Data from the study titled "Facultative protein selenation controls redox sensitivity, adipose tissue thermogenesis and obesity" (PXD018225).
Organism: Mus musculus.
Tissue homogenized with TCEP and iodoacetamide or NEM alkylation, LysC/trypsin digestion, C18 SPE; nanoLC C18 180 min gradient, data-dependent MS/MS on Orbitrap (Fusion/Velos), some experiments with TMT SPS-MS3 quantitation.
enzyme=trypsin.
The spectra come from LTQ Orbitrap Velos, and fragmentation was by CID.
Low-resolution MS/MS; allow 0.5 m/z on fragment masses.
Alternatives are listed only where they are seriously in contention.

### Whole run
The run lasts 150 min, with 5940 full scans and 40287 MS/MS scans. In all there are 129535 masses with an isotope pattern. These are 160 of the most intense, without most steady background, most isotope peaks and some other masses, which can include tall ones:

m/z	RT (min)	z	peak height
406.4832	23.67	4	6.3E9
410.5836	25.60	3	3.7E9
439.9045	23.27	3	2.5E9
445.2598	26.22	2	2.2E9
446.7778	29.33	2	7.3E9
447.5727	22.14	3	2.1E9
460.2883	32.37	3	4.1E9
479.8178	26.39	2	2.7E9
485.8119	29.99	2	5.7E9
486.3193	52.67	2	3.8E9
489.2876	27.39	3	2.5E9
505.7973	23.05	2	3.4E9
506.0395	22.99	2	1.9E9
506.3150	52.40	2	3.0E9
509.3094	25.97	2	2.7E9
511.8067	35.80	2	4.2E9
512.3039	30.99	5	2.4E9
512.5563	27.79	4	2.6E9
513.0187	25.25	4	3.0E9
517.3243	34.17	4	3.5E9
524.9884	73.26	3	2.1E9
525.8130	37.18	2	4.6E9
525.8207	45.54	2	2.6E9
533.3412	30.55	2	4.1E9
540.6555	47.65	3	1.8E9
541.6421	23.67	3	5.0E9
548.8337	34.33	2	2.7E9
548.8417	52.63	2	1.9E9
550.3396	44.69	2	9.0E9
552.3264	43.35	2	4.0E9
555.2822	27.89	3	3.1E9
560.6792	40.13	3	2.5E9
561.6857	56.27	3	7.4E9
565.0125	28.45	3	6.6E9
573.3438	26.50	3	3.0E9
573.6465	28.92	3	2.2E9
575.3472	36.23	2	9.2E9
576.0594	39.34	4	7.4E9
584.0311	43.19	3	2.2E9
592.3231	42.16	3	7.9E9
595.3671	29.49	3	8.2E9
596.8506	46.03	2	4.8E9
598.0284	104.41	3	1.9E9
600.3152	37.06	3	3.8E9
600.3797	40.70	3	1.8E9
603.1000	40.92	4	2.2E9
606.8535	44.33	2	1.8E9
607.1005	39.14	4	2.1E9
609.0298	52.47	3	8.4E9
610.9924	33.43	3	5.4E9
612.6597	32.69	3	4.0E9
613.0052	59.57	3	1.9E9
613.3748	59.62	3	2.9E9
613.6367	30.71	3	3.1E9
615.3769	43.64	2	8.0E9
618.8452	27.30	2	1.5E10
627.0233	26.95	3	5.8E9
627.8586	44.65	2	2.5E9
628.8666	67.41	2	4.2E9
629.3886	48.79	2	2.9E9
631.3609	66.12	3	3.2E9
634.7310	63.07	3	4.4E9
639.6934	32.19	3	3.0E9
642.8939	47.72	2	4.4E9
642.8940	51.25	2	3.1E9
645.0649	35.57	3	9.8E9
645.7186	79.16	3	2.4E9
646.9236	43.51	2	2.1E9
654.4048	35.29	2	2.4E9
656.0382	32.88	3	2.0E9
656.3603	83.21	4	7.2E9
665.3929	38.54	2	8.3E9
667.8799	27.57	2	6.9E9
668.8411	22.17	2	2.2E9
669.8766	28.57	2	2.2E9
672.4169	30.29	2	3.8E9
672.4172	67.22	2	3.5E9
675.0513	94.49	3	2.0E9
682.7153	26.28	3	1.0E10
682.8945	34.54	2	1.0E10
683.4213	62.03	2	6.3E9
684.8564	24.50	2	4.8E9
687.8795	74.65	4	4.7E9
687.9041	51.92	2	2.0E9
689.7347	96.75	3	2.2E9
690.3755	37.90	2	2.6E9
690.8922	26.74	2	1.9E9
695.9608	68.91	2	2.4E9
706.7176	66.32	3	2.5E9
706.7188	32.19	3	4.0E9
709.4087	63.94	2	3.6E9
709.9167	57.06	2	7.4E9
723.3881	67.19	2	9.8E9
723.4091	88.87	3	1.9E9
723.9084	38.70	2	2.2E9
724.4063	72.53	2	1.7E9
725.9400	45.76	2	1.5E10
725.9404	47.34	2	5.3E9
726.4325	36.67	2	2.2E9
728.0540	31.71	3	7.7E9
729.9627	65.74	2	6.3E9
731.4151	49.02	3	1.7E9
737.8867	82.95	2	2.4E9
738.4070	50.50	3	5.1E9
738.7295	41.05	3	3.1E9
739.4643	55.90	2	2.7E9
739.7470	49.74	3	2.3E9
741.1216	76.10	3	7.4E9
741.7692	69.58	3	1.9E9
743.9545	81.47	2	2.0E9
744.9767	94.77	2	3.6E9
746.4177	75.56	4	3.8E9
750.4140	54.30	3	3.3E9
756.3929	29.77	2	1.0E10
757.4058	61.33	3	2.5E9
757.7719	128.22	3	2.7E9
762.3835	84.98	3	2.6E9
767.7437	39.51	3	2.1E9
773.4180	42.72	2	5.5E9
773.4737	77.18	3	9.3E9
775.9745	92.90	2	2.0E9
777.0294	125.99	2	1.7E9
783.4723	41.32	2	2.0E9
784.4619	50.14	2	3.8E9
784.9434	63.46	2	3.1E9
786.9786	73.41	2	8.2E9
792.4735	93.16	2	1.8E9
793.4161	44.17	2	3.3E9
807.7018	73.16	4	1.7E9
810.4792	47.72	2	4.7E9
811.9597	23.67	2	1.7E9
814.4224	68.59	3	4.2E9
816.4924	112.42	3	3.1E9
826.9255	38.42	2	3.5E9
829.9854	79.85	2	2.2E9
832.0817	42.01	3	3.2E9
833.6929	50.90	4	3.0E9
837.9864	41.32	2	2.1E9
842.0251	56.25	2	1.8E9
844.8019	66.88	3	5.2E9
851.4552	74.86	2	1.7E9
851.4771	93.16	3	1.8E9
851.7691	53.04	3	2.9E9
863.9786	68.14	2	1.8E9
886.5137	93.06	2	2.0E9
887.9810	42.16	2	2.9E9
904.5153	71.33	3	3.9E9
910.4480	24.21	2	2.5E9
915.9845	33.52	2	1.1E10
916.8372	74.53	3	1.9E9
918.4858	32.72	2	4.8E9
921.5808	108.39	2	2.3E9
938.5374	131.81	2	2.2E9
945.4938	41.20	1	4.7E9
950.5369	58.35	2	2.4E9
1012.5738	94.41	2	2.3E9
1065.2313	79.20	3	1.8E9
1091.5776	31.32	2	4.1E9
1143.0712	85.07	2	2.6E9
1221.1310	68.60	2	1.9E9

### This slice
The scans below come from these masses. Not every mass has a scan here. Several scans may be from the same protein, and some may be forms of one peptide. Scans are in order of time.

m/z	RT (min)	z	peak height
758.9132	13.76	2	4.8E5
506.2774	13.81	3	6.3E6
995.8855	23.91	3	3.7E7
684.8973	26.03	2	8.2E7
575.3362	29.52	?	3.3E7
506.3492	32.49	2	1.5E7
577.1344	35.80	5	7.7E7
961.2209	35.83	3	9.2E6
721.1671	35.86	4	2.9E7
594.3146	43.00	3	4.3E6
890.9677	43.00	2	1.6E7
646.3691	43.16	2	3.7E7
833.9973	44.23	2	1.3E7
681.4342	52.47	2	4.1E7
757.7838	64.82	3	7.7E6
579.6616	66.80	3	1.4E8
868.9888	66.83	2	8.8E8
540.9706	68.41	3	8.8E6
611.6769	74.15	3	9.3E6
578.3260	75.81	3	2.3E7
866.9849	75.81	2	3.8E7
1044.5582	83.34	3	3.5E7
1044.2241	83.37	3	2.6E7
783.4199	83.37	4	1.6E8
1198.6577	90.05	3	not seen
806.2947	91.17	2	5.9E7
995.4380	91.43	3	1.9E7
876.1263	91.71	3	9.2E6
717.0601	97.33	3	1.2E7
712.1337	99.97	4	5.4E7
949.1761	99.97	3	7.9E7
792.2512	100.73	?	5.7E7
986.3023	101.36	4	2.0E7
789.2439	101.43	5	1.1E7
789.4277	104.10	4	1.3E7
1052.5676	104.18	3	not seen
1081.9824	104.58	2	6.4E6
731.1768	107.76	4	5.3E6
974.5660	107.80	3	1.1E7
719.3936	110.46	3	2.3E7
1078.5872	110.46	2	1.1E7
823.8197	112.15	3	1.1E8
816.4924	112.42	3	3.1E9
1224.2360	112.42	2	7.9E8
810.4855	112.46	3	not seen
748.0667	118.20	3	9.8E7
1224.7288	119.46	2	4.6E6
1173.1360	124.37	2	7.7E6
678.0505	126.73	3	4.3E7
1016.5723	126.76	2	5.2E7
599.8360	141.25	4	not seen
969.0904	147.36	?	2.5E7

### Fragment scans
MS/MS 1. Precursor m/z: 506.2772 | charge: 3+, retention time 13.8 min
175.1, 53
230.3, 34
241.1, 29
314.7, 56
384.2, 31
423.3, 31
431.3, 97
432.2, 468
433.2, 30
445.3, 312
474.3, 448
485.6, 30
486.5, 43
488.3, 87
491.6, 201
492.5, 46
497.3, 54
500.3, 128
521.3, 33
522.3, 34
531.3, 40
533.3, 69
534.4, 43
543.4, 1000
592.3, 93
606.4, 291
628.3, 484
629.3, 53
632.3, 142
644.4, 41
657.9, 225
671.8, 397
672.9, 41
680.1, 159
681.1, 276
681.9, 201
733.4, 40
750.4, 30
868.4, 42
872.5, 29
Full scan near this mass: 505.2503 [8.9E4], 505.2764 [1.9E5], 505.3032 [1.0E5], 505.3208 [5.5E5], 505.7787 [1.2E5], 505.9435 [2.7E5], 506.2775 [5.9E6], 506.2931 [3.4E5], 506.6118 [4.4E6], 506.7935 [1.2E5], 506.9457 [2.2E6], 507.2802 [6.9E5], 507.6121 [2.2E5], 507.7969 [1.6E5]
Peptide candidates:
1. (tmt)-SDTVTRPGPAMR, 0.99
Source protein: L-threonine aldolase (Tha1, Q6XPS7)
Annotation: 175.1: y1, 314.7: y6++, 432.2: b2, 433.2: b2 M+1, 445.3: b6++, 474.3: y4, 500.3: prec-H2O+++, 522.3: b8++, 531.3: y5, 533.3: b3, 543.4: y10++, 606.4: b10++, 628.3: y6, 629.3: y6 M+1, 632.3: b4, 671.8: b11++, 733.4: b5, 872.5: b6-NH3

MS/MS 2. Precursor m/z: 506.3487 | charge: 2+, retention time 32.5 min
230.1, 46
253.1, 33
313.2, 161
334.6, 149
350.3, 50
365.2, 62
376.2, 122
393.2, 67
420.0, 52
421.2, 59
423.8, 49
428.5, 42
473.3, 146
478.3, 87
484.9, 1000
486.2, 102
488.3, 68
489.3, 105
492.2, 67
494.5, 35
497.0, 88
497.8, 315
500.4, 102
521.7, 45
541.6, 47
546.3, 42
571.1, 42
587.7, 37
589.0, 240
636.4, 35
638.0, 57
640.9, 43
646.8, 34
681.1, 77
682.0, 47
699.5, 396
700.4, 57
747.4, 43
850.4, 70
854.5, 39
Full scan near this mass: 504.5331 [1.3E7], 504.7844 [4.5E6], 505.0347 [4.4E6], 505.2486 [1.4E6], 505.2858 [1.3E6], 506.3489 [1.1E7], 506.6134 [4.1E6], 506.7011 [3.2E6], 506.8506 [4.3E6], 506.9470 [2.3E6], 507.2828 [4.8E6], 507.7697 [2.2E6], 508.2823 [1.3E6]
Peptide candidates: unidentified

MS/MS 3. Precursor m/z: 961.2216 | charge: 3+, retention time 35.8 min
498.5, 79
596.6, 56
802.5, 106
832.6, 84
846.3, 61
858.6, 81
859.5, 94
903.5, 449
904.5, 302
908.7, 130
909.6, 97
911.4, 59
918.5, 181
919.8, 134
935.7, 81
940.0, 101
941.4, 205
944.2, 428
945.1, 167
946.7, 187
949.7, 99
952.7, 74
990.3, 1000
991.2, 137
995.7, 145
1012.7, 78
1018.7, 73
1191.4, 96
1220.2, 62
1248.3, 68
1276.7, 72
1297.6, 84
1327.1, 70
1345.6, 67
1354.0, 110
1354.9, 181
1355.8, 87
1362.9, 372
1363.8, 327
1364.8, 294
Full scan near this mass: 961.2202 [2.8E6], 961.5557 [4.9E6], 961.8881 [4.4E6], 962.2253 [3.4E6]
Peptide candidates:
1. (tmt)-TLGK(tmt)HPVSC(nem)K(tmt)DTPGFIVNR, 0.90
Source protein: Hydroxyacyl-coenzyme A dehydrogenase, mitochondrial (Hadh, Q61425)
Annotation: 498.5: b5++, 596.6: b7++, 802.5: y7, 846.3: y12++, 858.6: b4, 903.5: y8, 904.5: y8 M+1, 944.2: y14++, 990.3: b11++, 995.7: b5, 1012.7: y15++, 1018.7: y9, 1191.4: y16++ or b15++, 1297.6: b17++

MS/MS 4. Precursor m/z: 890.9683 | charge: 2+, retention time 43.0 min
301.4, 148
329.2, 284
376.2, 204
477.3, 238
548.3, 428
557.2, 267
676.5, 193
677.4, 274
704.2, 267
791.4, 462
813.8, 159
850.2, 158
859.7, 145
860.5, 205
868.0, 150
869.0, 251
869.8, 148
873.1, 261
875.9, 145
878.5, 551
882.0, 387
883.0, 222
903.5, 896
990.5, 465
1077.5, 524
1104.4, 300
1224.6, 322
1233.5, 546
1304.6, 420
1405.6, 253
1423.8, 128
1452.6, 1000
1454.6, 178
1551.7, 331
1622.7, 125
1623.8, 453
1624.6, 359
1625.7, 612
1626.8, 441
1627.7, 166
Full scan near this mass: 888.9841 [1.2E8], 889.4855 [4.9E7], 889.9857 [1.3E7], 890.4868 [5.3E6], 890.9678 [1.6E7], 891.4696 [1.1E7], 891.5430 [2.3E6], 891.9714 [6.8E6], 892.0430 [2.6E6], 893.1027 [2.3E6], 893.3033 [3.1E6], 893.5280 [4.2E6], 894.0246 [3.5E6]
Peptide candidates:
1. (tmt)-VC(nem)FSSPEEATK(tmt), 0.99
Source protein: Polyadenylate-binding protein 1 (Pabpc1, P29341) (or a close relative)
Annotation: 301.4: a1, 329.2: b1, 376.2: y1, 477.3: y2, 548.3: y3, 557.2: b2, 677.4: y4, 704.2: b3, 791.4: b4, 878.5: b5, 882.0: prec-H2O++, 903.5: y6, 990.5: y7, 1077.5: y8, 1104.4: b7, 1224.6: y9, 1233.5: b8, 1304.6: b9, 1405.6: b10, 1452.6: y10

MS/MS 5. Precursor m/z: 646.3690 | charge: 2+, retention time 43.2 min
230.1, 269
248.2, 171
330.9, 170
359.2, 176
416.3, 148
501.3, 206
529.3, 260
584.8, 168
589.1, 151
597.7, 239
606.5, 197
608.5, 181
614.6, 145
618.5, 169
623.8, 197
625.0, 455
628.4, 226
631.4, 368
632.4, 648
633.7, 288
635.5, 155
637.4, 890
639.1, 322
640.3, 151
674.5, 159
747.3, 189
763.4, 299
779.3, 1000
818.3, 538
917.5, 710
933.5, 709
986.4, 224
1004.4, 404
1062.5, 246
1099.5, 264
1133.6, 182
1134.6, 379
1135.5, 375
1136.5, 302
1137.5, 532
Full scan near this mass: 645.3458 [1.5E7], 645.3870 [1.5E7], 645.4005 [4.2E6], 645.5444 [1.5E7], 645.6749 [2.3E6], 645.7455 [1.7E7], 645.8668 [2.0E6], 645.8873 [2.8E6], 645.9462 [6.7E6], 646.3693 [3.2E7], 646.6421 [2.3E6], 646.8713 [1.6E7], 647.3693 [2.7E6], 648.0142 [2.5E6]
Peptide candidates:
1. (tmt)-EGIMSAVSLR, 0.99
Source protein: Inositol polyphosphate 5-phosphatase K (Inpp5k, Q8C5L6)
Annotation: 359.2: b1, 416.3: b2, 501.3: a3, 529.3: b3, 632.4: y6, 637.4: prec-H2O++, 747.3: b5, 763.4: y7, 818.3: b6, 917.5: b7, 933.5: y9, 986.4: b8-H2O, 1004.4: b8, 1099.5: b9-H2O

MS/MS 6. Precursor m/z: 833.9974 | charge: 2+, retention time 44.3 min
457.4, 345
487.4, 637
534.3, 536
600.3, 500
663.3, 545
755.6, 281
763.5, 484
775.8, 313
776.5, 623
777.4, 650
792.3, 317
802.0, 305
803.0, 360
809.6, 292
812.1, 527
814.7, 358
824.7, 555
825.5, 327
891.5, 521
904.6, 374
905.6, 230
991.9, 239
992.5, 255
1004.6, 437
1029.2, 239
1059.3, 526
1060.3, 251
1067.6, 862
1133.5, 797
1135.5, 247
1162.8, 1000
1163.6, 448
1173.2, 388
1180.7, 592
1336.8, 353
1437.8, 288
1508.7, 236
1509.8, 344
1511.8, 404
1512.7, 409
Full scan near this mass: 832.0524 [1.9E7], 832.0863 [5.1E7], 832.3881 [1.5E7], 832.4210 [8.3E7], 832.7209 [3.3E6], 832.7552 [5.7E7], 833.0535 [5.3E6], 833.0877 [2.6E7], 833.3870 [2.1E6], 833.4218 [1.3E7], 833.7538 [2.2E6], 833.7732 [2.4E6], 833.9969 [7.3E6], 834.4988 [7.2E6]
Peptide candidates:
1. (tmt)-TGVIYQIEGTK(tmt), 0.99
Source protein: Soluble calcium-activated nucleotidase 1 (Cant1, Q8VCF1)
Annotation: 487.4: b3, 534.3: y3 or y7++, 600.3: b4, 663.3: y4, 763.5: b5, 776.5: y5, 824.7: prec-H2O++, 891.5: b6, 904.6: y6, 905.6: y6 M+1, 1004.6: b7, 1067.6: y7, 1133.5: b8, 1180.7: y8, 1336.8: y10

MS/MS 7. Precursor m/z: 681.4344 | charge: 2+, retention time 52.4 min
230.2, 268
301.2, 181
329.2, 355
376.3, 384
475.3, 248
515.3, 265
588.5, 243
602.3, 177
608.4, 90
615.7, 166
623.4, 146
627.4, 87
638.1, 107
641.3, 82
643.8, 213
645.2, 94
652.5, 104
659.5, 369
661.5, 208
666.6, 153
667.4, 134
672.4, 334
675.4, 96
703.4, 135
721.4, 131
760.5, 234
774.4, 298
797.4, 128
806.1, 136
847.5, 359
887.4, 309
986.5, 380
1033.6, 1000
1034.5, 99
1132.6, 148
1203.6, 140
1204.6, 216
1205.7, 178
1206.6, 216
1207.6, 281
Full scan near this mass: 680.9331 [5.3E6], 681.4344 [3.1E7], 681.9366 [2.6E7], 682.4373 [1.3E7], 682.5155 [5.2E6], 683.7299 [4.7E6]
Peptide candidates:
1. (tmt)-VWSTALVK(tmt), 0.99
Source protein: Conserved oligomeric Golgi complex subunit 1 (Cog1, Q9Z160)
Annotation: 301.2: a1, 329.2: b1, 376.3: y1, 475.3: y2, 515.3: b2, 588.5: y3, 602.3: b3, 659.5: y4, 672.4: prec-H2O++, 703.4: b4, 760.5: y5, 774.4: b5, 847.5: y6, 887.4: b6, 986.5: b7, 1033.6: y7, 1034.5: y7 M+1

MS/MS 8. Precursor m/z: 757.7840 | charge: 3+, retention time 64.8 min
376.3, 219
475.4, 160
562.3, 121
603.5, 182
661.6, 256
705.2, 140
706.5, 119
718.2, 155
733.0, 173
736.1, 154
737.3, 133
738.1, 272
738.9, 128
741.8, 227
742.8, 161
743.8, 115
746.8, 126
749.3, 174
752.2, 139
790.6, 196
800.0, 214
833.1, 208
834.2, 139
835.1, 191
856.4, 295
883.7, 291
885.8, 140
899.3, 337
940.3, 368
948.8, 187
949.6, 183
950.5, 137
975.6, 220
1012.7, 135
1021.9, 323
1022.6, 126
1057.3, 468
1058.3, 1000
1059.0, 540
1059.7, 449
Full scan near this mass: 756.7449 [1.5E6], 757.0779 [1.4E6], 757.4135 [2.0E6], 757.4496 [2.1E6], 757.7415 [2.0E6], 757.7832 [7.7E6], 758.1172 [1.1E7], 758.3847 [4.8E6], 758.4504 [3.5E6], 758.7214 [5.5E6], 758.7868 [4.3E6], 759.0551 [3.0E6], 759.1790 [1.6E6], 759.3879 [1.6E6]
Peptide candidates:
1. (tmt)-YLTMVLSSK(tmt)GEEVK(tmt), 0.99
Source protein: Conserved oligomeric Golgi complex subunit 1 (Cog1, Q9Z160)
Annotation: 376.3: y1, 475.4: y2, 661.6: y8++, 718.2: y9++, 741.8: b9++, 752.2: prec-H2O+++, 790.6: y5, 833.1: y11++, 883.7: y12++, 899.3: b12++, 940.3: y13++, 948.8: b13++

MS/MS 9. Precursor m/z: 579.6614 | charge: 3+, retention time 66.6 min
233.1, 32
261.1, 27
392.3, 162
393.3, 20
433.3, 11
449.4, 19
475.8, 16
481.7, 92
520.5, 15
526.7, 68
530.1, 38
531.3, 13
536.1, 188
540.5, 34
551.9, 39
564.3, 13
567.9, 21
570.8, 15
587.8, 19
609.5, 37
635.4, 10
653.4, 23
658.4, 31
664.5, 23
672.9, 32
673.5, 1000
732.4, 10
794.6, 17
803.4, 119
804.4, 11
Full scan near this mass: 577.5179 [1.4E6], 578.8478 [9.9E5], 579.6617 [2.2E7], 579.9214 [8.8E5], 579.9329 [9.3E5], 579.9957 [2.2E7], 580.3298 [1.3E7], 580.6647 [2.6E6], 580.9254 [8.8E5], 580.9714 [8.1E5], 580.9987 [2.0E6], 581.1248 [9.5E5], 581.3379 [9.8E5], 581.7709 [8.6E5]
Peptide candidates:
1. (tmt)-WELSK(tmt)DQPYL, 0.99
Source protein: NADH dehydrogenase [ubiquinone] 1 alpha subcomplex subunit 7 (Ndufa7, Q9Z1P6)
Annotation: 392.3: y3, 393.3: y3 M+1, 540.5: y7++, 551.9: b5++, 609.5: b6++, 635.4: y5, 658.4: b3, 664.5: b7-H2O++, 673.5: b7++, 803.4: b9++

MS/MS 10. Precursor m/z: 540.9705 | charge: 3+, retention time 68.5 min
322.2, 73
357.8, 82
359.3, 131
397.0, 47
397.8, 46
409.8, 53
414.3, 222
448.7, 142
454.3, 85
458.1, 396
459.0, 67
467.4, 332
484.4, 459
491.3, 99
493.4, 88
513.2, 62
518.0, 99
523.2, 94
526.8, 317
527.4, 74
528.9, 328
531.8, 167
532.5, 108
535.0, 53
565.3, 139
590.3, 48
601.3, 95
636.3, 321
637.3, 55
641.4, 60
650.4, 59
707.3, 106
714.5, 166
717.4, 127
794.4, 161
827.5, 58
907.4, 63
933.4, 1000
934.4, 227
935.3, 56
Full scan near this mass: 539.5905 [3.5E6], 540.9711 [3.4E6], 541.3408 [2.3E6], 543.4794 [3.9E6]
Peptide candidates:
1. (tmt)-GSNLLLSAAQDFR, 0.99
Source protein: Soluble calcium-activated nucleotidase 1 (Cant1, Q8VCF1)
Annotation: 322.2: y2, 357.8: b5++, 414.3: b6++, 448.7: b7-H2O++, 454.3: y8++, 458.1: b7++, 484.4: b8-H2O++, 493.4: b8++, 528.9: b9++, 535.0: prec-H2O+++, 565.3: y4, 601.3: b4, 636.3: y5, 637.3: y5 M+1, 641.4: b11-H2O++, 650.4: b11++, 707.3: y6, 714.5: b5, 794.4: y7, 827.5: b6, 907.4: y8

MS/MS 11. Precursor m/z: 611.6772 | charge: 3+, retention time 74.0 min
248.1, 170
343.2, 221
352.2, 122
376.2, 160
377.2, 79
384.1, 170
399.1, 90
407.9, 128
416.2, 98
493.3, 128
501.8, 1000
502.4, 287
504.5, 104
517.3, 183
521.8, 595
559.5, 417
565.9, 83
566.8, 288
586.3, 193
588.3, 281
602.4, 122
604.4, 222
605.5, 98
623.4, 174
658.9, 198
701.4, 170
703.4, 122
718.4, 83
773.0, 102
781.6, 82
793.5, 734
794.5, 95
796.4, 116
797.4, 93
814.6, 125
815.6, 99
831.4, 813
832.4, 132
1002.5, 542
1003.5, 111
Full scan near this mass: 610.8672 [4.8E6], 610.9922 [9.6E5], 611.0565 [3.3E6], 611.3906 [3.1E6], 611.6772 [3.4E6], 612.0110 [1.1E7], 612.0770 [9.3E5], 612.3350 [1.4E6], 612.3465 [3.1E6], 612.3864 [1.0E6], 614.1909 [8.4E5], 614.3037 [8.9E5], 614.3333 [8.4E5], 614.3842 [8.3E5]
Peptide candidates:
1. (tmt)-SSLSVQPGFLADLNR, 0.90
Source protein: Ras association (RalGDS/AF-6) and pleckstrin homology domains 1 (Raph1, F2Z3U3)
Annotation: 376.2: a2, 501.8: y9++, 517.3: y4 or b3, 565.9: y10++, 566.8: b9++, 586.3: b4-H2O, 588.3: y5, 604.4: b4, 605.5: b4 M+1, 623.4: b10++, 658.9: y12++ or b11++, 701.4: y6, 703.4: b5, 773.0: b13++, 831.4: b6, 832.4: b6 M+1, 1002.5: y9, 1003.5: y9 M+1

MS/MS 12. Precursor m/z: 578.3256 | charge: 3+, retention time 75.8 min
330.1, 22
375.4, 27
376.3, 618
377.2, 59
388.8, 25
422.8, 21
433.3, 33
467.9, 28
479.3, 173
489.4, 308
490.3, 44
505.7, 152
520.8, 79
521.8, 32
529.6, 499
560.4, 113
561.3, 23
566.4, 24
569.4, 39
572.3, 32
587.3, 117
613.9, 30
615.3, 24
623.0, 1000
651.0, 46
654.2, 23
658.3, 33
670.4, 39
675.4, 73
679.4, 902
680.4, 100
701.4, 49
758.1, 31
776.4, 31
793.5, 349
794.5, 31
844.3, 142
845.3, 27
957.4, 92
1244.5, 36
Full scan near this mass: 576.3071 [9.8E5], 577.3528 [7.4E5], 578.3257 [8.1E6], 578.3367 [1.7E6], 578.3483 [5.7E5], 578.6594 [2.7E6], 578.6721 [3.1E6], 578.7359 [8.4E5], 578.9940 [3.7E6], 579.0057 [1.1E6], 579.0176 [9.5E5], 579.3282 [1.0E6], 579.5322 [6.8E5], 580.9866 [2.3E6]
Peptide candidates:
1. (tmt)-C(nem)TVGEITDALK(tmt), 0.99
Source protein: Methylmalonyl-CoA mutase, mitochondrial (Mmut, P16332)
Annotation: 376.3: y1, 377.2: y1 M+1, 388.8: y5++, 422.8: b5++, 479.3: b6++, 489.4: y2, 490.3: y2 M+1, 520.8: b7-H2O++, 529.6: b7++ or y8-H2O++, 560.4: y3, 561.3: y3 M+1, 587.3: b8++, 613.9: b9-H2O++, 623.0: b9++, 670.4: b10-H2O++, 675.4: y4, 679.4: b10++, 776.4: y5, 844.3: b5, 845.3: b5 M+1, 957.4: b6, 1244.5: b9

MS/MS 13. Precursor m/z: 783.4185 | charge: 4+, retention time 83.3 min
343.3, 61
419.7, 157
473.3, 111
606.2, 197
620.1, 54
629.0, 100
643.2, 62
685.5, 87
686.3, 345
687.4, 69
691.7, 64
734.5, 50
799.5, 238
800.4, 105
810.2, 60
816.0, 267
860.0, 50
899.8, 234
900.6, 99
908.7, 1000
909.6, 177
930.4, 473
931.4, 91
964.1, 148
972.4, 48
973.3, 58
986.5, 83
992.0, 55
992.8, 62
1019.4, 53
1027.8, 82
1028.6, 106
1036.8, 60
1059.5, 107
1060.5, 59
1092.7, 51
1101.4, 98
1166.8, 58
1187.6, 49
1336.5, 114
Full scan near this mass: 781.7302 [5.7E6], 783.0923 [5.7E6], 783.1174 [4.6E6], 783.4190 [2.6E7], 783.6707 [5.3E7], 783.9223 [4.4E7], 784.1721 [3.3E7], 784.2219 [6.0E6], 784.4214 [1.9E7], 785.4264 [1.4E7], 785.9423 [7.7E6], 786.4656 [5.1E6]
Peptide candidates:
1. (tmt)-IPMDIMEQQPFLSDNK(tmt)PLDRER, 0.99
Source protein: Electrogenic sodium bicarbonate cotransporter 1 (Slc4a4, O88343)
Annotation: 343.3: b1, 606.2: y13+++, 629.0: y8++, 685.5: y15-H2O+++, 686.3: b4, 687.4: b4 M+1, 691.7: y15+++, 734.5: y16+++, 799.5: b5, 800.4: b5 M+1, 816.0: y18+++, 860.0: y12++, 899.8: y13-H2O++ or y13-NH3++, 908.7: y13++, 930.4: b6 or y21+++, 972.4: y14++, 1036.8: y15++, 1059.5: b7, 1060.5: b7 M+1, 1101.4: y16++, 1166.8: y17++, 1187.6: b8, 1336.5: b19++

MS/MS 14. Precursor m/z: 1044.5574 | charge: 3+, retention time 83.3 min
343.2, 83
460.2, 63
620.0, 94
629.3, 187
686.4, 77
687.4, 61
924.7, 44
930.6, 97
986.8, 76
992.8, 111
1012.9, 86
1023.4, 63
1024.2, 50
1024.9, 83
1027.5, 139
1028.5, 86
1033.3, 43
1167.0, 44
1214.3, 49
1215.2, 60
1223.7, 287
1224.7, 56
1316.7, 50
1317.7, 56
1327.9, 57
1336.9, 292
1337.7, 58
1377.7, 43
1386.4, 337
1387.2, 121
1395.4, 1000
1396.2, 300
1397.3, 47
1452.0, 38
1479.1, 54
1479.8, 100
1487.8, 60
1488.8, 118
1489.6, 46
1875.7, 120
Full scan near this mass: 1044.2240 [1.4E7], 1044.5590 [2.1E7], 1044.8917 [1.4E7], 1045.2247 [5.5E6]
Peptide candidates:
1. (tmt)-IPMDIMEQQ(deam)PFLSDNK(tmt)PLDRER, 0.35
2. (tmt)-IPMDIMEQ(deam)QPFLSDNK(tmt)PLDRER, 0.30
3. (tmt)-IPMDIMEQQPFLSDN(deam)K(tmt)PLDRER, 0.15
Source protein: Electrogenic sodium bicarbonate cotransporter 1 (Slc4a4, O88343), if the peptide is right
Annotation under the best match: 343.2: b1, 460.2: y3, 629.3: y8++, 686.4: b4, 930.6: b6 or y21+++, 1167.0: y17++, 1223.7: y18++, 1316.7: b9, 1327.9: b19-H2O++, 1336.9: b19++, 1386.4: y21-H2O++, 1395.4: y21++, 1875.7: b14

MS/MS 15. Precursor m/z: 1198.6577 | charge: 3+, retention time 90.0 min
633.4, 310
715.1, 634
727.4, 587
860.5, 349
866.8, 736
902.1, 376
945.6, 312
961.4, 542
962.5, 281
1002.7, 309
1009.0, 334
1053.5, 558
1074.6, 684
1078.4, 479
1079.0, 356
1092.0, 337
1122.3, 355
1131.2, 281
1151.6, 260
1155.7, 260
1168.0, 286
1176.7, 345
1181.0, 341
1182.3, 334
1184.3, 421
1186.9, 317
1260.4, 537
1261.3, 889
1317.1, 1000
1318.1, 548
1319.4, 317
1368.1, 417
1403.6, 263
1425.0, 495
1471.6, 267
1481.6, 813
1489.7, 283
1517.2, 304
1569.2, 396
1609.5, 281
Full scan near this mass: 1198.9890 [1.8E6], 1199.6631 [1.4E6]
Peptide candidates:
1. (tmt)-LDK(tmt)FAAEHTIFASNTSSLQITNIANATTR, 0.99
Source protein: Hydroxyacyl-coenzyme A dehydrogenase, mitochondrial (Hadh, Q61425)
Annotation: 633.4: y6, 860.5: y8, 866.8: b11++, 902.1: b12++, 945.6: b13++ or b4-NH3, 961.4: y9, 1002.7: b14++, 1074.6: y10, 1131.2: b17-H2O++, 1181.0: y22++, 1317.1: b20++ or y25++, 1368.1: b21++, 1425.0: b22++, 1481.6: b23++, 1489.7: y14, 1517.2: b24++, 1569.2: y27++, 1609.5: b26++

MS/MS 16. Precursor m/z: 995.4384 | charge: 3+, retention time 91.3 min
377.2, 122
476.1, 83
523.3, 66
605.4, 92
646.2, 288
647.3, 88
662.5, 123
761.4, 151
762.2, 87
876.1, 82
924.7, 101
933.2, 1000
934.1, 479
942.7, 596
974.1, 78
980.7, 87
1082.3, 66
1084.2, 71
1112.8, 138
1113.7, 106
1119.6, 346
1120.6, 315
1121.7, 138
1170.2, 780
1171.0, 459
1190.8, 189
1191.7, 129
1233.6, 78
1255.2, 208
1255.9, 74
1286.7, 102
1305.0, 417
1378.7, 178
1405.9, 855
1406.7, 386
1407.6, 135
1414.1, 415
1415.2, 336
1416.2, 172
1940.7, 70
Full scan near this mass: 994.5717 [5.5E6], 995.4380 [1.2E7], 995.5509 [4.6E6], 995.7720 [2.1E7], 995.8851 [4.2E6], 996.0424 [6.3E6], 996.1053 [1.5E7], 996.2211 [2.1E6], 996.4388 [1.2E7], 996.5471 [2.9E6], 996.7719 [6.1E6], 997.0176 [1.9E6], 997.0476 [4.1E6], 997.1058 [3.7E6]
Peptide candidates:
1. (tmt)-FVEGVC(nem)PFC(nem)GYEEARGDQC(nem)DR, 0.99
Source protein: Methionine--tRNA ligase, cytoplasmic (Mars1, Q68FL6)
Annotation: 377.2: b1, 523.3: y8++, 605.4: b3, 646.2: y4, 647.3: y4 M+1, 662.5: b4, 761.4: b5, 876.1: y13++, 1084.2: b15++, 1112.8: b16++ or y16++, 1170.2: b17++, 1190.8: y18++, 1233.6: b8, 1255.2: y19++, 1305.0: y20++, 1405.9: b20++

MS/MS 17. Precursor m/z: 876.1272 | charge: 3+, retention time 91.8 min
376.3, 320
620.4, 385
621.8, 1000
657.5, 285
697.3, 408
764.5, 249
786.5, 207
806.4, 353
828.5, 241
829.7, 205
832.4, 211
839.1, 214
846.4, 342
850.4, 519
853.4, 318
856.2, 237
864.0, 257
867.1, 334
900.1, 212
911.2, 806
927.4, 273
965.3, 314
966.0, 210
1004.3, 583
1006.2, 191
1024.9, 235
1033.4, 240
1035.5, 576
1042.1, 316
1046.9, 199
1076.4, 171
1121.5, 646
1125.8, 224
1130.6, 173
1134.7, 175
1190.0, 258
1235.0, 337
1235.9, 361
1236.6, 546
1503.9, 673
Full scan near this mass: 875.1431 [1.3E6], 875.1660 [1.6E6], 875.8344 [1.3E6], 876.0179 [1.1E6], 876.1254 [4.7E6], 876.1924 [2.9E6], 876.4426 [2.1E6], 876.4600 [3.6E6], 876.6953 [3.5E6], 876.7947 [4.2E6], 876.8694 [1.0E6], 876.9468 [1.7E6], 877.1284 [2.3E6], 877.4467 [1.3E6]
Peptide candidates:
1. (tmt)-FQDADEK(tmt)FMEVMYGTK(tmt), 0.99
Source protein: Endothelin-converting enzyme 1 (Ece1, Q4PZA2)
Annotation: 376.3: y1, 620.4: b3, 697.3: y4, 806.4: b5, 828.5: y5, 846.4: y10++, 850.4: b10++, 900.1: b11++, 911.2: y11++, 927.4: y6, 965.3: b12++, 1004.3: y13++, 1046.9: b13++, 1125.8: y15++

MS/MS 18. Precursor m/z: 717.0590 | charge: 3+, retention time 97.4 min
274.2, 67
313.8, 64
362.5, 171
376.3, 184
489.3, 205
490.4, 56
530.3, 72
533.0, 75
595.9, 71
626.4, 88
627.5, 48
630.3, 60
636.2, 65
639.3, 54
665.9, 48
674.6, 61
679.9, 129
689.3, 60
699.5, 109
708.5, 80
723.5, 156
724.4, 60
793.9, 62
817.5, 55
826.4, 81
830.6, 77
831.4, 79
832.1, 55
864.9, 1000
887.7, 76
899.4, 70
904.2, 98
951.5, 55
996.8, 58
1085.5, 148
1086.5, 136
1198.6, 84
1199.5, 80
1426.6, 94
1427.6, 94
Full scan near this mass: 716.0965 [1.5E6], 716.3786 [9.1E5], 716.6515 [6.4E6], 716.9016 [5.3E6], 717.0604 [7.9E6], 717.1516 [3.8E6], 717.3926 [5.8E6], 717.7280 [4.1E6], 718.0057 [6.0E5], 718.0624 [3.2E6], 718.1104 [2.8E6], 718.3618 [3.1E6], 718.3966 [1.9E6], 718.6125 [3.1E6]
Peptide candidates:
1. (tmt)-LC(nem)QSLGELC(nem)PHLK(tmt), 0.99
Source protein: Conserved oligomeric Golgi complex subunit 1 (Cog1, Q9Z160)
Annotation: 313.8: y3++, 362.5: y4++, 376.3: y1, 489.3: y2, 490.4: y2 M+1, 533.0: y6++, 626.4: y3, 699.5: b3, 723.5: y4, 724.4: y4 M+1, 831.4: b11++, 887.7: b12++, 899.4: b5, 904.2: y12++, 951.5: y5, 1085.5: b7, 1198.6: b8, 1199.5: b8 M+1, 1426.6: b9, 1427.6: b9 M+1

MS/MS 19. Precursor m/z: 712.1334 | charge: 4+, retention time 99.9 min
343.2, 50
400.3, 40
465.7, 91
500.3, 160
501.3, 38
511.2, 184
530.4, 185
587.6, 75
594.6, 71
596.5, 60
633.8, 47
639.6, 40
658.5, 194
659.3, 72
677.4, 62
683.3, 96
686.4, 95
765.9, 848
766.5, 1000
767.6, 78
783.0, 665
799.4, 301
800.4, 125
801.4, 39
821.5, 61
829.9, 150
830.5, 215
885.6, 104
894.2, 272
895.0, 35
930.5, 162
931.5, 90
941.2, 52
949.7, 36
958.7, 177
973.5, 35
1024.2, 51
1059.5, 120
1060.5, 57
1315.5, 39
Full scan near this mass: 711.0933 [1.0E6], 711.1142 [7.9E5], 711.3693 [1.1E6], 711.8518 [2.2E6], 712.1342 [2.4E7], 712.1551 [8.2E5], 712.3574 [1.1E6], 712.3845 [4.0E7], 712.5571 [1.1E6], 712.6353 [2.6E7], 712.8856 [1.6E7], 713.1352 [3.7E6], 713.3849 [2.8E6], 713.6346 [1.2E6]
Relative to scan 13, this peptide measures about 285.14 Da lighter. Shared peaks include scan 13's b1, b4, b5 and b7. Moved by the same mass, divided by the ion's charge: that scan's y13++ to 765.9 (y11++ here), y13+++ to 511.2 (y11+++ here), y14++ to 829.9 (y12++ here), y15++ to 894.2 (y13++ here), y15+++ to 596.5 (y13+++ here).
Peptide candidates:
1. (tmt)-IPMDIMEQQPFLSDNK(tmt)PLDR, 0.90
Source protein: Electrogenic sodium bicarbonate cotransporter 1 (Slc4a4, O88343)
Annotation: 343.2: b1, 400.3: b5++, 465.7: b6++, 500.3: y4, 501.3: y4 M+1, 511.2: y11+++, 530.4: b7++, 596.5: y13+++, 639.6: y14+++, 683.3: y15+++, 686.4: b4, 765.9: y11++, 799.4: b5, 800.4: b5 M+1, 829.9: y12++, 894.2: y13++, 930.5: b6, 931.5: b6 M+1, 949.7: y14-H2O++, 958.7: y14++, 1024.2: y15++, 1059.5: b7, 1060.5: b7 M+1, 1315.5: b9

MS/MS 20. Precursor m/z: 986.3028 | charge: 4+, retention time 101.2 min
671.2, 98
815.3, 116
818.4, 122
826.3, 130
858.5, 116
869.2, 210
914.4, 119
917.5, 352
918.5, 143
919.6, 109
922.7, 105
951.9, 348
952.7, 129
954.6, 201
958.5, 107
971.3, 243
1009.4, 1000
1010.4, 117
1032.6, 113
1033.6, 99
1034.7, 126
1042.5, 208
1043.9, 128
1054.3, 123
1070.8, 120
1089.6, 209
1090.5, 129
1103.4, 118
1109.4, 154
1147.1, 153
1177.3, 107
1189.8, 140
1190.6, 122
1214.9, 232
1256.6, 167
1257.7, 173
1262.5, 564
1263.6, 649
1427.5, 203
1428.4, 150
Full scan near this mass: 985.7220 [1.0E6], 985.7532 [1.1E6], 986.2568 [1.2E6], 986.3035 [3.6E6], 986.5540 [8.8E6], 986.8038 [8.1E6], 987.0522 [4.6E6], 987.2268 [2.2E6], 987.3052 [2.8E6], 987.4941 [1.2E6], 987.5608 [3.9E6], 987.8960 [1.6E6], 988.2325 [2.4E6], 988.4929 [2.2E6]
Peptide candidates:
1. (tmt)-ALFQETVAPAIEK(tmt)DFK(tmt)EGTFDANNLEK(tmt), 0.99
Source protein: Large ribosomal subunit protein mL41 (Mrpl41, Q9CQN7)
Annotation: 815.3: y15+++, 818.4: b5, 826.3: b16+++, 869.2: b17+++, 917.5: y6, 918.5: y6 M+1, 951.9: y19+++, 1009.4: b21+++, 1032.6: y7, 1042.5: y22+++, 1043.9: y14++, 1089.6: b8, 1090.5: b8 M+1, 1177.3: y25+++, 1189.8: b26+++, 1214.9: y26+++, 1257.7: b10, 1263.6: y9-NH3, 1427.5: y19++

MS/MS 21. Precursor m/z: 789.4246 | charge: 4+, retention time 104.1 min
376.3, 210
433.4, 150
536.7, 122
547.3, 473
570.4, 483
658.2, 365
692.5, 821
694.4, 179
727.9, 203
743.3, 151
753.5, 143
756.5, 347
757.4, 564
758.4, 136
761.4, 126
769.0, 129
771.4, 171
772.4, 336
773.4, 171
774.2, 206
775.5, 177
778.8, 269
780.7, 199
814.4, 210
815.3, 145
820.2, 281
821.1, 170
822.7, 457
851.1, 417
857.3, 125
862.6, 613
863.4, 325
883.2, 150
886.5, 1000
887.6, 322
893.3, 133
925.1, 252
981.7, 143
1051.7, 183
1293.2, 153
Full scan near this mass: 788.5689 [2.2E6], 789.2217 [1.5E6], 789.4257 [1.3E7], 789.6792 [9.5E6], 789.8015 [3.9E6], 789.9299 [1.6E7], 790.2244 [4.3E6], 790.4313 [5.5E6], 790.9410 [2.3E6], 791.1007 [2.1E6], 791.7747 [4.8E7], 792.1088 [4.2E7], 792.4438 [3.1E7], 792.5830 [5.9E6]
Peptide candidates:
1. (tmt)-VC(nem)SPIISGLYQGAGAPGAGGFGAQAPPK(tmt), 0.60
Source protein: Heat shock 70 kDa protein 1B (Hspa1b, P17879), if the peptide is right
Annotation: 376.3: y1, 570.4: y3, 692.5: y13++, 694.4: b10++, 727.9: y14++, 756.5: y15++, 820.2: y17++, 822.7: b13++ or y6-H2O, 851.1: b14++, 886.5: b15++, 1293.2: b25++

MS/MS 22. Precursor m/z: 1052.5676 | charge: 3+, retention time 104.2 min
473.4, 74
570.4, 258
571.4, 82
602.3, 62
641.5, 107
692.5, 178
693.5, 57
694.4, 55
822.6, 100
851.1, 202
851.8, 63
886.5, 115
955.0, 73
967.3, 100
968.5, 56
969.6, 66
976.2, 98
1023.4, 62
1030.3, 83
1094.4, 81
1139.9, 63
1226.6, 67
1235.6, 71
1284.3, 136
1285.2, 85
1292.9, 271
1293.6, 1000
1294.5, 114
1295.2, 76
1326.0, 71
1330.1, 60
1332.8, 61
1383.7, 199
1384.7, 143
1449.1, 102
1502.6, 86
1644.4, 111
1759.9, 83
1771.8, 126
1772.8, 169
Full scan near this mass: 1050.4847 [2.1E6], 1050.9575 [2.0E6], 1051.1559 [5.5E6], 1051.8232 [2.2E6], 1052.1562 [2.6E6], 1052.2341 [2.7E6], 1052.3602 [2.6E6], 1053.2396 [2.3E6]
Peptide candidates:
1. (tmt)-VC(nem)SPIISGLYQGAGAPGAGGFGAQAPPK(tmt) via the M+1 peak, 0.60
Source protein: Heat shock 70 kDa protein 1B (Hspa1b, P17879), if the peptide is right
Annotation: 473.4: y2, 570.4: y3, 571.4: y3 M+1, 641.5: y4, 692.5: y13++, 822.6: b13++ or y6-H2O, 851.1: b14++, 886.5: b15++, 967.3: b6, 1094.4: y22++, 1284.3: b25-H2O++, 1293.6: b25++, 1332.8: b26-H2O++, 1383.7: y13, 1384.7: y13 M+1, 1771.8: b15, 1772.8: b15 M+1

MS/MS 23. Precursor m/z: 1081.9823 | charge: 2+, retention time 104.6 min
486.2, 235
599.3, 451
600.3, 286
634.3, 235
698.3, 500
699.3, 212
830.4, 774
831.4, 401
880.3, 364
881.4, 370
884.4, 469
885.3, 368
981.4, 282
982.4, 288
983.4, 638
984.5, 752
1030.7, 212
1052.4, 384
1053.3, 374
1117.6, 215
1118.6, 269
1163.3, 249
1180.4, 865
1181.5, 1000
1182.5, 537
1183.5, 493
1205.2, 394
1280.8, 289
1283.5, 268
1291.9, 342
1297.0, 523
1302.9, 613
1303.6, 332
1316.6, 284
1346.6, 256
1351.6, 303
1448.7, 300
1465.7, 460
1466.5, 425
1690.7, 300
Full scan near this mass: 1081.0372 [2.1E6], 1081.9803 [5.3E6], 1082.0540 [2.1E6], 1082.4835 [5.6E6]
Peptide candidates:
1. C(nem)AEGLVDAVQATDQYC(nem)AR, 0.90
Source protein: Conserved oligomeric Golgi complex subunit 1 (Cog1, Q9Z160)
Annotation: 486.2: b4, 599.3: b5, 698.3: b6, 699.3: b6 M+1, 880.3: y6, 884.4: b8, 981.4: y7, 983.4: b9, 1052.4: y8, 1180.4: y9, 1283.5: b12, 1465.7: y12, 1466.5: y12 M+1

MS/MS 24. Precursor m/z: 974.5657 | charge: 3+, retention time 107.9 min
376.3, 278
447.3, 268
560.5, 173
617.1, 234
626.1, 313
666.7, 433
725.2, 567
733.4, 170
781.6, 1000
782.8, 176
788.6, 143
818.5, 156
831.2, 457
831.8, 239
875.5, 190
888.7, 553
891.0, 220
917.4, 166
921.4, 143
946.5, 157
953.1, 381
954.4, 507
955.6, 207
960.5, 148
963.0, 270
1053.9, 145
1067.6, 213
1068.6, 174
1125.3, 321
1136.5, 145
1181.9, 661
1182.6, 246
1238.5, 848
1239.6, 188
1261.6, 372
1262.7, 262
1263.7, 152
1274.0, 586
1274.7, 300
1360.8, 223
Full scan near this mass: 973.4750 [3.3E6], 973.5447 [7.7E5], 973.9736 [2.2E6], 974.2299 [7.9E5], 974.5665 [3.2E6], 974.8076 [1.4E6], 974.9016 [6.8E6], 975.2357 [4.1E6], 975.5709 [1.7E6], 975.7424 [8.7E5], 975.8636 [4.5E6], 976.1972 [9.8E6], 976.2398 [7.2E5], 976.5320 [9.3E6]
Peptide candidates:
1. (tmt)-IAQVAAATGHTVVLVDQTEDILAK(tmt), 0.99
Source protein: Hydroxyacyl-coenzyme A dehydrogenase, mitochondrial (Hadh, Q61425)
Annotation: 376.3: y1, 447.3: y2, 560.5: y3, 626.1: b11++, 725.2: b13++, 781.6: b14++, 788.6: y5, 831.2: b15++, 888.7: b16++, 946.5: y15-H2O++, 1067.6: b19++, 1125.3: b20++, 1181.9: b21++, 1238.5: b22++, 1261.6: y9, 1262.7: y9 M+1, 1274.0: b23++, 1360.8: y10

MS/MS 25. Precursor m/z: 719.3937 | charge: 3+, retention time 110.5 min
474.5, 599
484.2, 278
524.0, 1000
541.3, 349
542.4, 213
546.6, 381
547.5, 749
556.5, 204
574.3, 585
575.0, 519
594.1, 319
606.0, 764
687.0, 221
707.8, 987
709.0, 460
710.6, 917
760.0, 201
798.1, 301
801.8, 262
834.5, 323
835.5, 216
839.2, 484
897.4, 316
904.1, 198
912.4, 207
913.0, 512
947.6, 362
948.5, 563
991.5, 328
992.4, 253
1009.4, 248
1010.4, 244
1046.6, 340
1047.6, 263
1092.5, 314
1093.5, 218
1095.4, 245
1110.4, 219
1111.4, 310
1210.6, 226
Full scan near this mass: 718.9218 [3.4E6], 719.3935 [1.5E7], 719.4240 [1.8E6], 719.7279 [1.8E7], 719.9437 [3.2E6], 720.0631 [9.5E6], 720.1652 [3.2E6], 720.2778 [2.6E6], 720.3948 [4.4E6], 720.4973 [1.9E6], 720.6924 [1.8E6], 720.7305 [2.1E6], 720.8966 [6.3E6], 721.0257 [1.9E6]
Peptide candidates:
1. (tmt)-TSVLFGLVTGTENQFASR, 0.90
Source protein: Conserved oligomeric Golgi complex subunit 1 (Cog1, Q9Z160)
Annotation: 574.3: b9++, 594.1: b10-H2O++, 834.5: b6, 835.5: b6 M+1, 839.2: b14++, 912.4: b15++, 947.6: b7, 991.5: b17++, 1009.4: y9, 1046.6: b8, 1047.6: b8 M+1, 1110.4: y10

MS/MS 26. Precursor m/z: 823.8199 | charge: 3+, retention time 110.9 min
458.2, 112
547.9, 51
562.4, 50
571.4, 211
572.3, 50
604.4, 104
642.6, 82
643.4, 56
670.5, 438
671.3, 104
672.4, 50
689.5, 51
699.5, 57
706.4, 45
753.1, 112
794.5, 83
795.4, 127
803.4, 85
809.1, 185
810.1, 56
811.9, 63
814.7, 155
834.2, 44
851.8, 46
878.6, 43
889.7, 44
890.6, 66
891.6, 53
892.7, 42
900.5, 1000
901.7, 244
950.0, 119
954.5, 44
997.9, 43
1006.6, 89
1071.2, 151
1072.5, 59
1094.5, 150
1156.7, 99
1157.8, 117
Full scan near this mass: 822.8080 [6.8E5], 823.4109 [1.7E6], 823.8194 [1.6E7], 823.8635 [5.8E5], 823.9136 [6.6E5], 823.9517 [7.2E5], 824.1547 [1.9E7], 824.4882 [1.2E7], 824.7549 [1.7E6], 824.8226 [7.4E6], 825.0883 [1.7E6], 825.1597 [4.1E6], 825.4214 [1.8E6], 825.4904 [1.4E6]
Peptide candidates: unassigned

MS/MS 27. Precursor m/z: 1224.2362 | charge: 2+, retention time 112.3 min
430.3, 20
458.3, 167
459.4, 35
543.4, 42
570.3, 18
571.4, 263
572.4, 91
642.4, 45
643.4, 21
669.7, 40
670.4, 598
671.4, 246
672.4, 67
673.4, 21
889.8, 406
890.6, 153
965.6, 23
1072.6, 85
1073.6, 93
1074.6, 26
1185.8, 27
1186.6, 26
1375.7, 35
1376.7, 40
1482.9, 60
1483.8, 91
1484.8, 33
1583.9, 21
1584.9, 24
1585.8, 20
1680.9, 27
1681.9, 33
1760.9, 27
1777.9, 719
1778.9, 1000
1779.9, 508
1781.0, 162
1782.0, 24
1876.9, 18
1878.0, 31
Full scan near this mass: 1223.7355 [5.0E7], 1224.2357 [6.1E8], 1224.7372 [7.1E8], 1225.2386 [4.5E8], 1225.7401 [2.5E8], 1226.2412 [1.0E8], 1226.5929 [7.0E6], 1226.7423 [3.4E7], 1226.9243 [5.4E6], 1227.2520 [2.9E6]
Peptide candidates:
1. (tmt)-VELVPPTPAEIPTAIQSVK(tmt), 0.90
Source protein: ATP synthase F(0) complex subunit g, mitochondrial (Atp5mg, Q9CPQ8)
Annotation: 430.3: a2, 458.3: b2, 459.4: b2 M+1, 543.4: a3, 571.4: b3, 572.4: b3 M+1, 642.4: a4, 670.4: b4, 671.4: b4 M+1, 889.8: y15++, 965.6: b7, 1072.6: y8, 1185.8: y9, 1375.7: b11, 1482.9: y12, 1583.9: y13, 1584.9: y13 M+1, 1680.9: y14, 1681.9: y14 M+1, 1760.9: y15-NH3, 1777.9: y15

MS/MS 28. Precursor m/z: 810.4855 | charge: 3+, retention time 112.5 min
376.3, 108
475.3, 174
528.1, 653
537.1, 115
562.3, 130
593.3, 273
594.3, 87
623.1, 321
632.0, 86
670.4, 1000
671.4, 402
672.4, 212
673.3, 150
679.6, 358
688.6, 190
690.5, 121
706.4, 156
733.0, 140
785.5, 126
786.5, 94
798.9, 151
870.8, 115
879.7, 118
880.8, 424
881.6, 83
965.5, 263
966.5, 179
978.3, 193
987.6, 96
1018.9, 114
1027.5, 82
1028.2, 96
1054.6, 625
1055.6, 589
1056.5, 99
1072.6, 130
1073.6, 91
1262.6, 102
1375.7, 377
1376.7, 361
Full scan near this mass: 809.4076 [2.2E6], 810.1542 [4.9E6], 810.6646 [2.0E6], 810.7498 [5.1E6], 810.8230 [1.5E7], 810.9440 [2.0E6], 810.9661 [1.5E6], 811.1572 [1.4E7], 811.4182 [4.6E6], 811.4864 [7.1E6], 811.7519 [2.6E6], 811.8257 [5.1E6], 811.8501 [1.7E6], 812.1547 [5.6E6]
Peptide candidates: no reliable match

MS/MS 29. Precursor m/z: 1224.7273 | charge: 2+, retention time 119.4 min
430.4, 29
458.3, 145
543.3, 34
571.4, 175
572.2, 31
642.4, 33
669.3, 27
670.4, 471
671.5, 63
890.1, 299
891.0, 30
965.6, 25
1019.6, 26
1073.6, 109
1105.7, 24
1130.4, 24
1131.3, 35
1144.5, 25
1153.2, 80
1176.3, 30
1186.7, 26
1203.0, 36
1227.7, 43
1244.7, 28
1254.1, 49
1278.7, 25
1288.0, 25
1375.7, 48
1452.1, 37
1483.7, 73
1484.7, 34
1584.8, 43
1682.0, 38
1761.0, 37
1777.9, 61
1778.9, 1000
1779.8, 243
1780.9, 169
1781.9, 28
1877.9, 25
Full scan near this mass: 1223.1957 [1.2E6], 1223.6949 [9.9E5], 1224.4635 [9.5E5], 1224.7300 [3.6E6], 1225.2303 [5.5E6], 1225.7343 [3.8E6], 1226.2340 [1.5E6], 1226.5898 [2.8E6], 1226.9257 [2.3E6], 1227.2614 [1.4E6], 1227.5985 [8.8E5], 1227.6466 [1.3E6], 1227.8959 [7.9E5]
Compared with scan 27, this peptide measures about 0.98 Da heavier. Shared peaks include that scan's b2, b3, b4, b7, b11 and y15++.
Peptide candidates:
1. (tmt)-VELVPPTPAEIPTAIQ(deam)SVK(tmt), 0.80
Source protein: ATP synthase F(0) complex subunit g, mitochondrial (Atp5mg, Q9CPQ8), if the peptide is right
Annotation: 430.4: a2, 458.3: b2, 543.3: a3, 571.4: b3, 572.2: b3 M+1, 642.4: a4, 670.4: b4, 671.5: b4 M+1, 890.1: y15++, 965.6: b7, 1073.6: y8, 1105.7: a9, 1186.7: y9, 1244.7: b10-H2O, 1375.7: b11, 1483.7: y12, 1484.7: y12 M+1, 1584.8: y13, 1682.0: y14, 1761.0: y15-H2O, 1778.9: y15, 1779.8: y15 M+1, 1877.9: y16

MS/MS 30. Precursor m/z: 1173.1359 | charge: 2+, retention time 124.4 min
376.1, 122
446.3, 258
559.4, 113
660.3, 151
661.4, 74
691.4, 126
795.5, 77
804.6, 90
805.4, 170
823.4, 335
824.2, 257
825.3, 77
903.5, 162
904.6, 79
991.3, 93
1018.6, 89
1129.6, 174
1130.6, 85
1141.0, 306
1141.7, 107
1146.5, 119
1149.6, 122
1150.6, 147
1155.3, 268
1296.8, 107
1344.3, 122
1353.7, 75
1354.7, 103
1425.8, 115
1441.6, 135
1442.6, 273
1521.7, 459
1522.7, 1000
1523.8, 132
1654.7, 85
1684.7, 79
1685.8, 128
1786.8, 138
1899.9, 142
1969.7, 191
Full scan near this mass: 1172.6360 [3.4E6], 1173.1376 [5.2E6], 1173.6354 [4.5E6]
Peptide candidates: not identified

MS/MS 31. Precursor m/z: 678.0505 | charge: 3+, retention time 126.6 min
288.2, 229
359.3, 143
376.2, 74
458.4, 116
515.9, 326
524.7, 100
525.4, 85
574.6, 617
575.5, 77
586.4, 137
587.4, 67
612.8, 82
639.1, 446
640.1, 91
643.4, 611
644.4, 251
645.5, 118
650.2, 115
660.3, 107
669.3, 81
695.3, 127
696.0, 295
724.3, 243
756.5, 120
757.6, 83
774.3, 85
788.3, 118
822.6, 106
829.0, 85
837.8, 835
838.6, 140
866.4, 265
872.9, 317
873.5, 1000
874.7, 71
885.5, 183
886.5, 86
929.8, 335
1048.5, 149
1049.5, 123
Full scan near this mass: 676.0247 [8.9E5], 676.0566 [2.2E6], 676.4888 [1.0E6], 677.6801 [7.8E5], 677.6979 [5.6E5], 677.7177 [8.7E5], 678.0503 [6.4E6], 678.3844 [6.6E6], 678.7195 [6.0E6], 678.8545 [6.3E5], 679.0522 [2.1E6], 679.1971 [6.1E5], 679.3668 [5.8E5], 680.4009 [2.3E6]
Peptide candidates:
1. (tmt)-LENIDSFVELGQVALR, 0.99
Source protein: Nicastrin (Ncstn, P57716)
Annotation: 288.2: y2, 359.3: y3, 458.4: y4, 574.6: b8++, 586.4: y5 or b3, 639.1: b9++, 643.4: y6, 644.4: y6 M+1, 695.3: b10++, 724.3: y13++ or b11++, 756.5: y7, 788.3: b12++, 837.8: b13++, 872.9: b14++, 885.5: y8, 886.5: y8 M+1, 929.8: b15++, 1048.5: b7, 1049.5: b7 M+1

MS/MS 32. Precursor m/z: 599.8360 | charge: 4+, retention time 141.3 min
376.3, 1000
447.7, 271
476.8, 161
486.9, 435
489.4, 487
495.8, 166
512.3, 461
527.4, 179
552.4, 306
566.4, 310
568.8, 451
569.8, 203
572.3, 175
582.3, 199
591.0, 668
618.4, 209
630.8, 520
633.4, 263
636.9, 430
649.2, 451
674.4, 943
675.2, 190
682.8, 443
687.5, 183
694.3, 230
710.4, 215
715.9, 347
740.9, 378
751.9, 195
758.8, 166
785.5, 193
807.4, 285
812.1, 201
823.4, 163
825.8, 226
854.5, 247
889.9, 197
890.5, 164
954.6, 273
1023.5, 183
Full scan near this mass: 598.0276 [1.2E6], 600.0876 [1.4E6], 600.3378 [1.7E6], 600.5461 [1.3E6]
Peptide candidates:
1. (tmt)-YMSVIAELEQSGLGAELK(tmt), 0.99
Source protein: ATP synthase mitochondrial F1 complex assembly factor 1 (Atpaf1, Q811I0)
Annotation: 376.3: y1, 489.4: y2, 566.4: y9++, 618.4: y3, 630.8: y10++, 633.4: b9++, 687.5: y11++, 710.4: b4, 740.9: b11++, 751.9: y12++, 823.4: b5, 825.8: b13++, 854.5: b14++, 889.9: b15++, 954.6: b16++, 1023.5: b7

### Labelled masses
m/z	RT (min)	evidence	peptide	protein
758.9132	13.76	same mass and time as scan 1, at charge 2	(tmt)-SDTVTRPGPAMR	Tha1
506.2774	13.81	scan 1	(tmt)-SDTVTRPGPAMR	Tha1
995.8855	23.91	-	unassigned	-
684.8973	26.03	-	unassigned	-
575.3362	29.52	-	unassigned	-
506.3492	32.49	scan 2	unassigned	-
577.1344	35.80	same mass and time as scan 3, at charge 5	(tmt)-TLGK(tmt)HPVSC(nem)K(tmt)DTPGFIVNR	Hadh
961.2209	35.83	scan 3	(tmt)-TLGK(tmt)HPVSC(nem)K(tmt)DTPGFIVNR	Hadh
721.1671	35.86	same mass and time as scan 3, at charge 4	(tmt)-TLGK(tmt)HPVSC(nem)K(tmt)DTPGFIVNR	Hadh
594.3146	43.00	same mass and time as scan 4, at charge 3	(tmt)-VC(nem)FSSPEEATK(tmt)	Pabpc1 (or a close relative)
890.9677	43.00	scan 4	(tmt)-VC(nem)FSSPEEATK(tmt)	Pabpc1 (or a close relative)
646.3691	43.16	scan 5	(tmt)-EGIMSAVSLR	Inpp5k
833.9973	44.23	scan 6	(tmt)-TGVIYQIEGTK(tmt)	Cant1
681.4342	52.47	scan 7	(tmt)-VWSTALVK(tmt)	Cog1
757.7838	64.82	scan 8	(tmt)-YLTMVLSSK(tmt)GEEVK(tmt)	Cog1
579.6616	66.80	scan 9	(tmt)-WELSK(tmt)DQPYL	Ndufa7
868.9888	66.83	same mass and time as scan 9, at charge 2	(tmt)-WELSK(tmt)DQPYL	Ndufa7
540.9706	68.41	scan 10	(tmt)-GSNLLLSAAQDFR	Cant1
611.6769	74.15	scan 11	(tmt)-SSLSVQPGFLADLNR	Raph1
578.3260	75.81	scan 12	(tmt)-C(nem)TVGEITDALK(tmt)	Mmut
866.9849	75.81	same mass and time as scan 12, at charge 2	(tmt)-C(nem)TVGEITDALK(tmt)	Mmut
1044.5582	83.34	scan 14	(tmt)-IPMDIMEQQ(deam)PFLSDNK(tmt)PLDRER (only a guess)	Slc4a4, if the peptide is right
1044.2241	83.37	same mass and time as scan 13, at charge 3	(tmt)-IPMDIMEQQPFLSDNK(tmt)PLDRER	Slc4a4
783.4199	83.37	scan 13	(tmt)-IPMDIMEQQPFLSDNK(tmt)PLDRER	Slc4a4
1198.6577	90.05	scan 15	(tmt)-LDK(tmt)FAAEHTIFASNTSSLQITNIANATTR	Hadh
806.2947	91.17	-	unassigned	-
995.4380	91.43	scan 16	(tmt)-FVEGVC(nem)PFC(nem)GYEEARGDQC(nem)DR	Mars1
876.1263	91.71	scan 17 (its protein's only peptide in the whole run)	(tmt)-FQDADEK(tmt)FMEVMYGTK(tmt)	Ece1 (rests on one peptide)
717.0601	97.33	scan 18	(tmt)-LC(nem)QSLGELC(nem)PHLK(tmt)	Cog1
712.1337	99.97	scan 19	(tmt)-IPMDIMEQQPFLSDNK(tmt)PLDR	Slc4a4
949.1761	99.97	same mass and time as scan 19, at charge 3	(tmt)-IPMDIMEQQPFLSDNK(tmt)PLDR	Slc4a4
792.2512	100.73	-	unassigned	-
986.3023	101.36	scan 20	(tmt)-ALFQETVAPAIEK(tmt)DFK(tmt)EGTFDANNLEK(tmt)	Mrpl41
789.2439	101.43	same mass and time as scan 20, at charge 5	(tmt)-ALFQETVAPAIEK(tmt)DFK(tmt)EGTFDANNLEK(tmt)	Mrpl41
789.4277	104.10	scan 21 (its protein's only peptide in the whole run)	(tmt)-VC(nem)SPIISGLYQGAGAPGAGGFGAQAPPK(tmt) (uncertain)	Hspa1b, if the peptide is right (rests on one peptide)
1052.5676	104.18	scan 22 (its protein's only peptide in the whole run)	(tmt)-VC(nem)SPIISGLYQGAGAPGAGGFGAQAPPK(tmt) via the M+1 peak (uncertain)	Hspa1b, if the peptide is right (rests on one peptide)
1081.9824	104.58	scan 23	C(nem)AEGLVDAVQATDQYC(nem)AR	Cog1
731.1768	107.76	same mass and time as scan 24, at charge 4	(tmt)-IAQVAAATGHTVVLVDQTEDILAK(tmt)	Hadh
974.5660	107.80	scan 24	(tmt)-IAQVAAATGHTVVLVDQTEDILAK(tmt)	Hadh
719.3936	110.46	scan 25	(tmt)-TSVLFGLVTGTENQFASR	Cog1
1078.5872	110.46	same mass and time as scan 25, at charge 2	(tmt)-TSVLFGLVTGTENQFASR	Cog1
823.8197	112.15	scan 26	unassigned	-
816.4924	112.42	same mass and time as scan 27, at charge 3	(tmt)-VELVPPTPAEIPTAIQSVK(tmt)	Atp5mg
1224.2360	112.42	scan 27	(tmt)-VELVPPTPAEIPTAIQSVK(tmt)	Atp5mg
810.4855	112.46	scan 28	unassigned	-
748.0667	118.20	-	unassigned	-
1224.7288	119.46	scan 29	(tmt)-VELVPPTPAEIPTAIQ(deam)SVK(tmt) (uncertain)	Atp5mg, if the peptide is right
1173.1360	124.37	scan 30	unassigned	-
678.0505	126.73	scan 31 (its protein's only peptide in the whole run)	(tmt)-LENIDSFVELGQVALR	Ncstn (rests on one peptide)
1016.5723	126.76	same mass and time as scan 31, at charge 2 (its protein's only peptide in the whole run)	(tmt)-LENIDSFVELGQVALR	Ncstn (rests on one peptide)
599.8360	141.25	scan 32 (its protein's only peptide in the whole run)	(tmt)-YMSVIAELEQSGLGAELK(tmt)	Atpaf1 (rests on one peptide)
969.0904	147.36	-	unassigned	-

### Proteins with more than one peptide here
- Scans 3, 15 and 24: 3 peptides of Hydroxyacyl-coenzyme A dehydrogenase, mitochondrial (Hadh, Q61425). These scans cover residues 42-65, 134-162 and 203-221 of its 314 residues.
- Scans 6 and 10: 2 peptides of Soluble calcium-activated nucleotidase 1 (Cant1, Q8VCF1). These scans cover residues 186-196 and 318-330 of its 403 residues.
- Scans 7, 8, 18, 23 and 25: 5 peptides of Conserved oligomeric Golgi complex subunit 1 (Cog1, Q9Z160). These scans cover residues 72-89, 615-627, 682-689, 813-826 and 870-887 of its 980 residues.
- Scans 13 and 19: 2 peptides of Electrogenic sodium bicarbonate cotransporter 1 (Slc4a4, O88343). These scans cover residues 1047-1068 of its 1079 residues. Scan 14 may belong here too.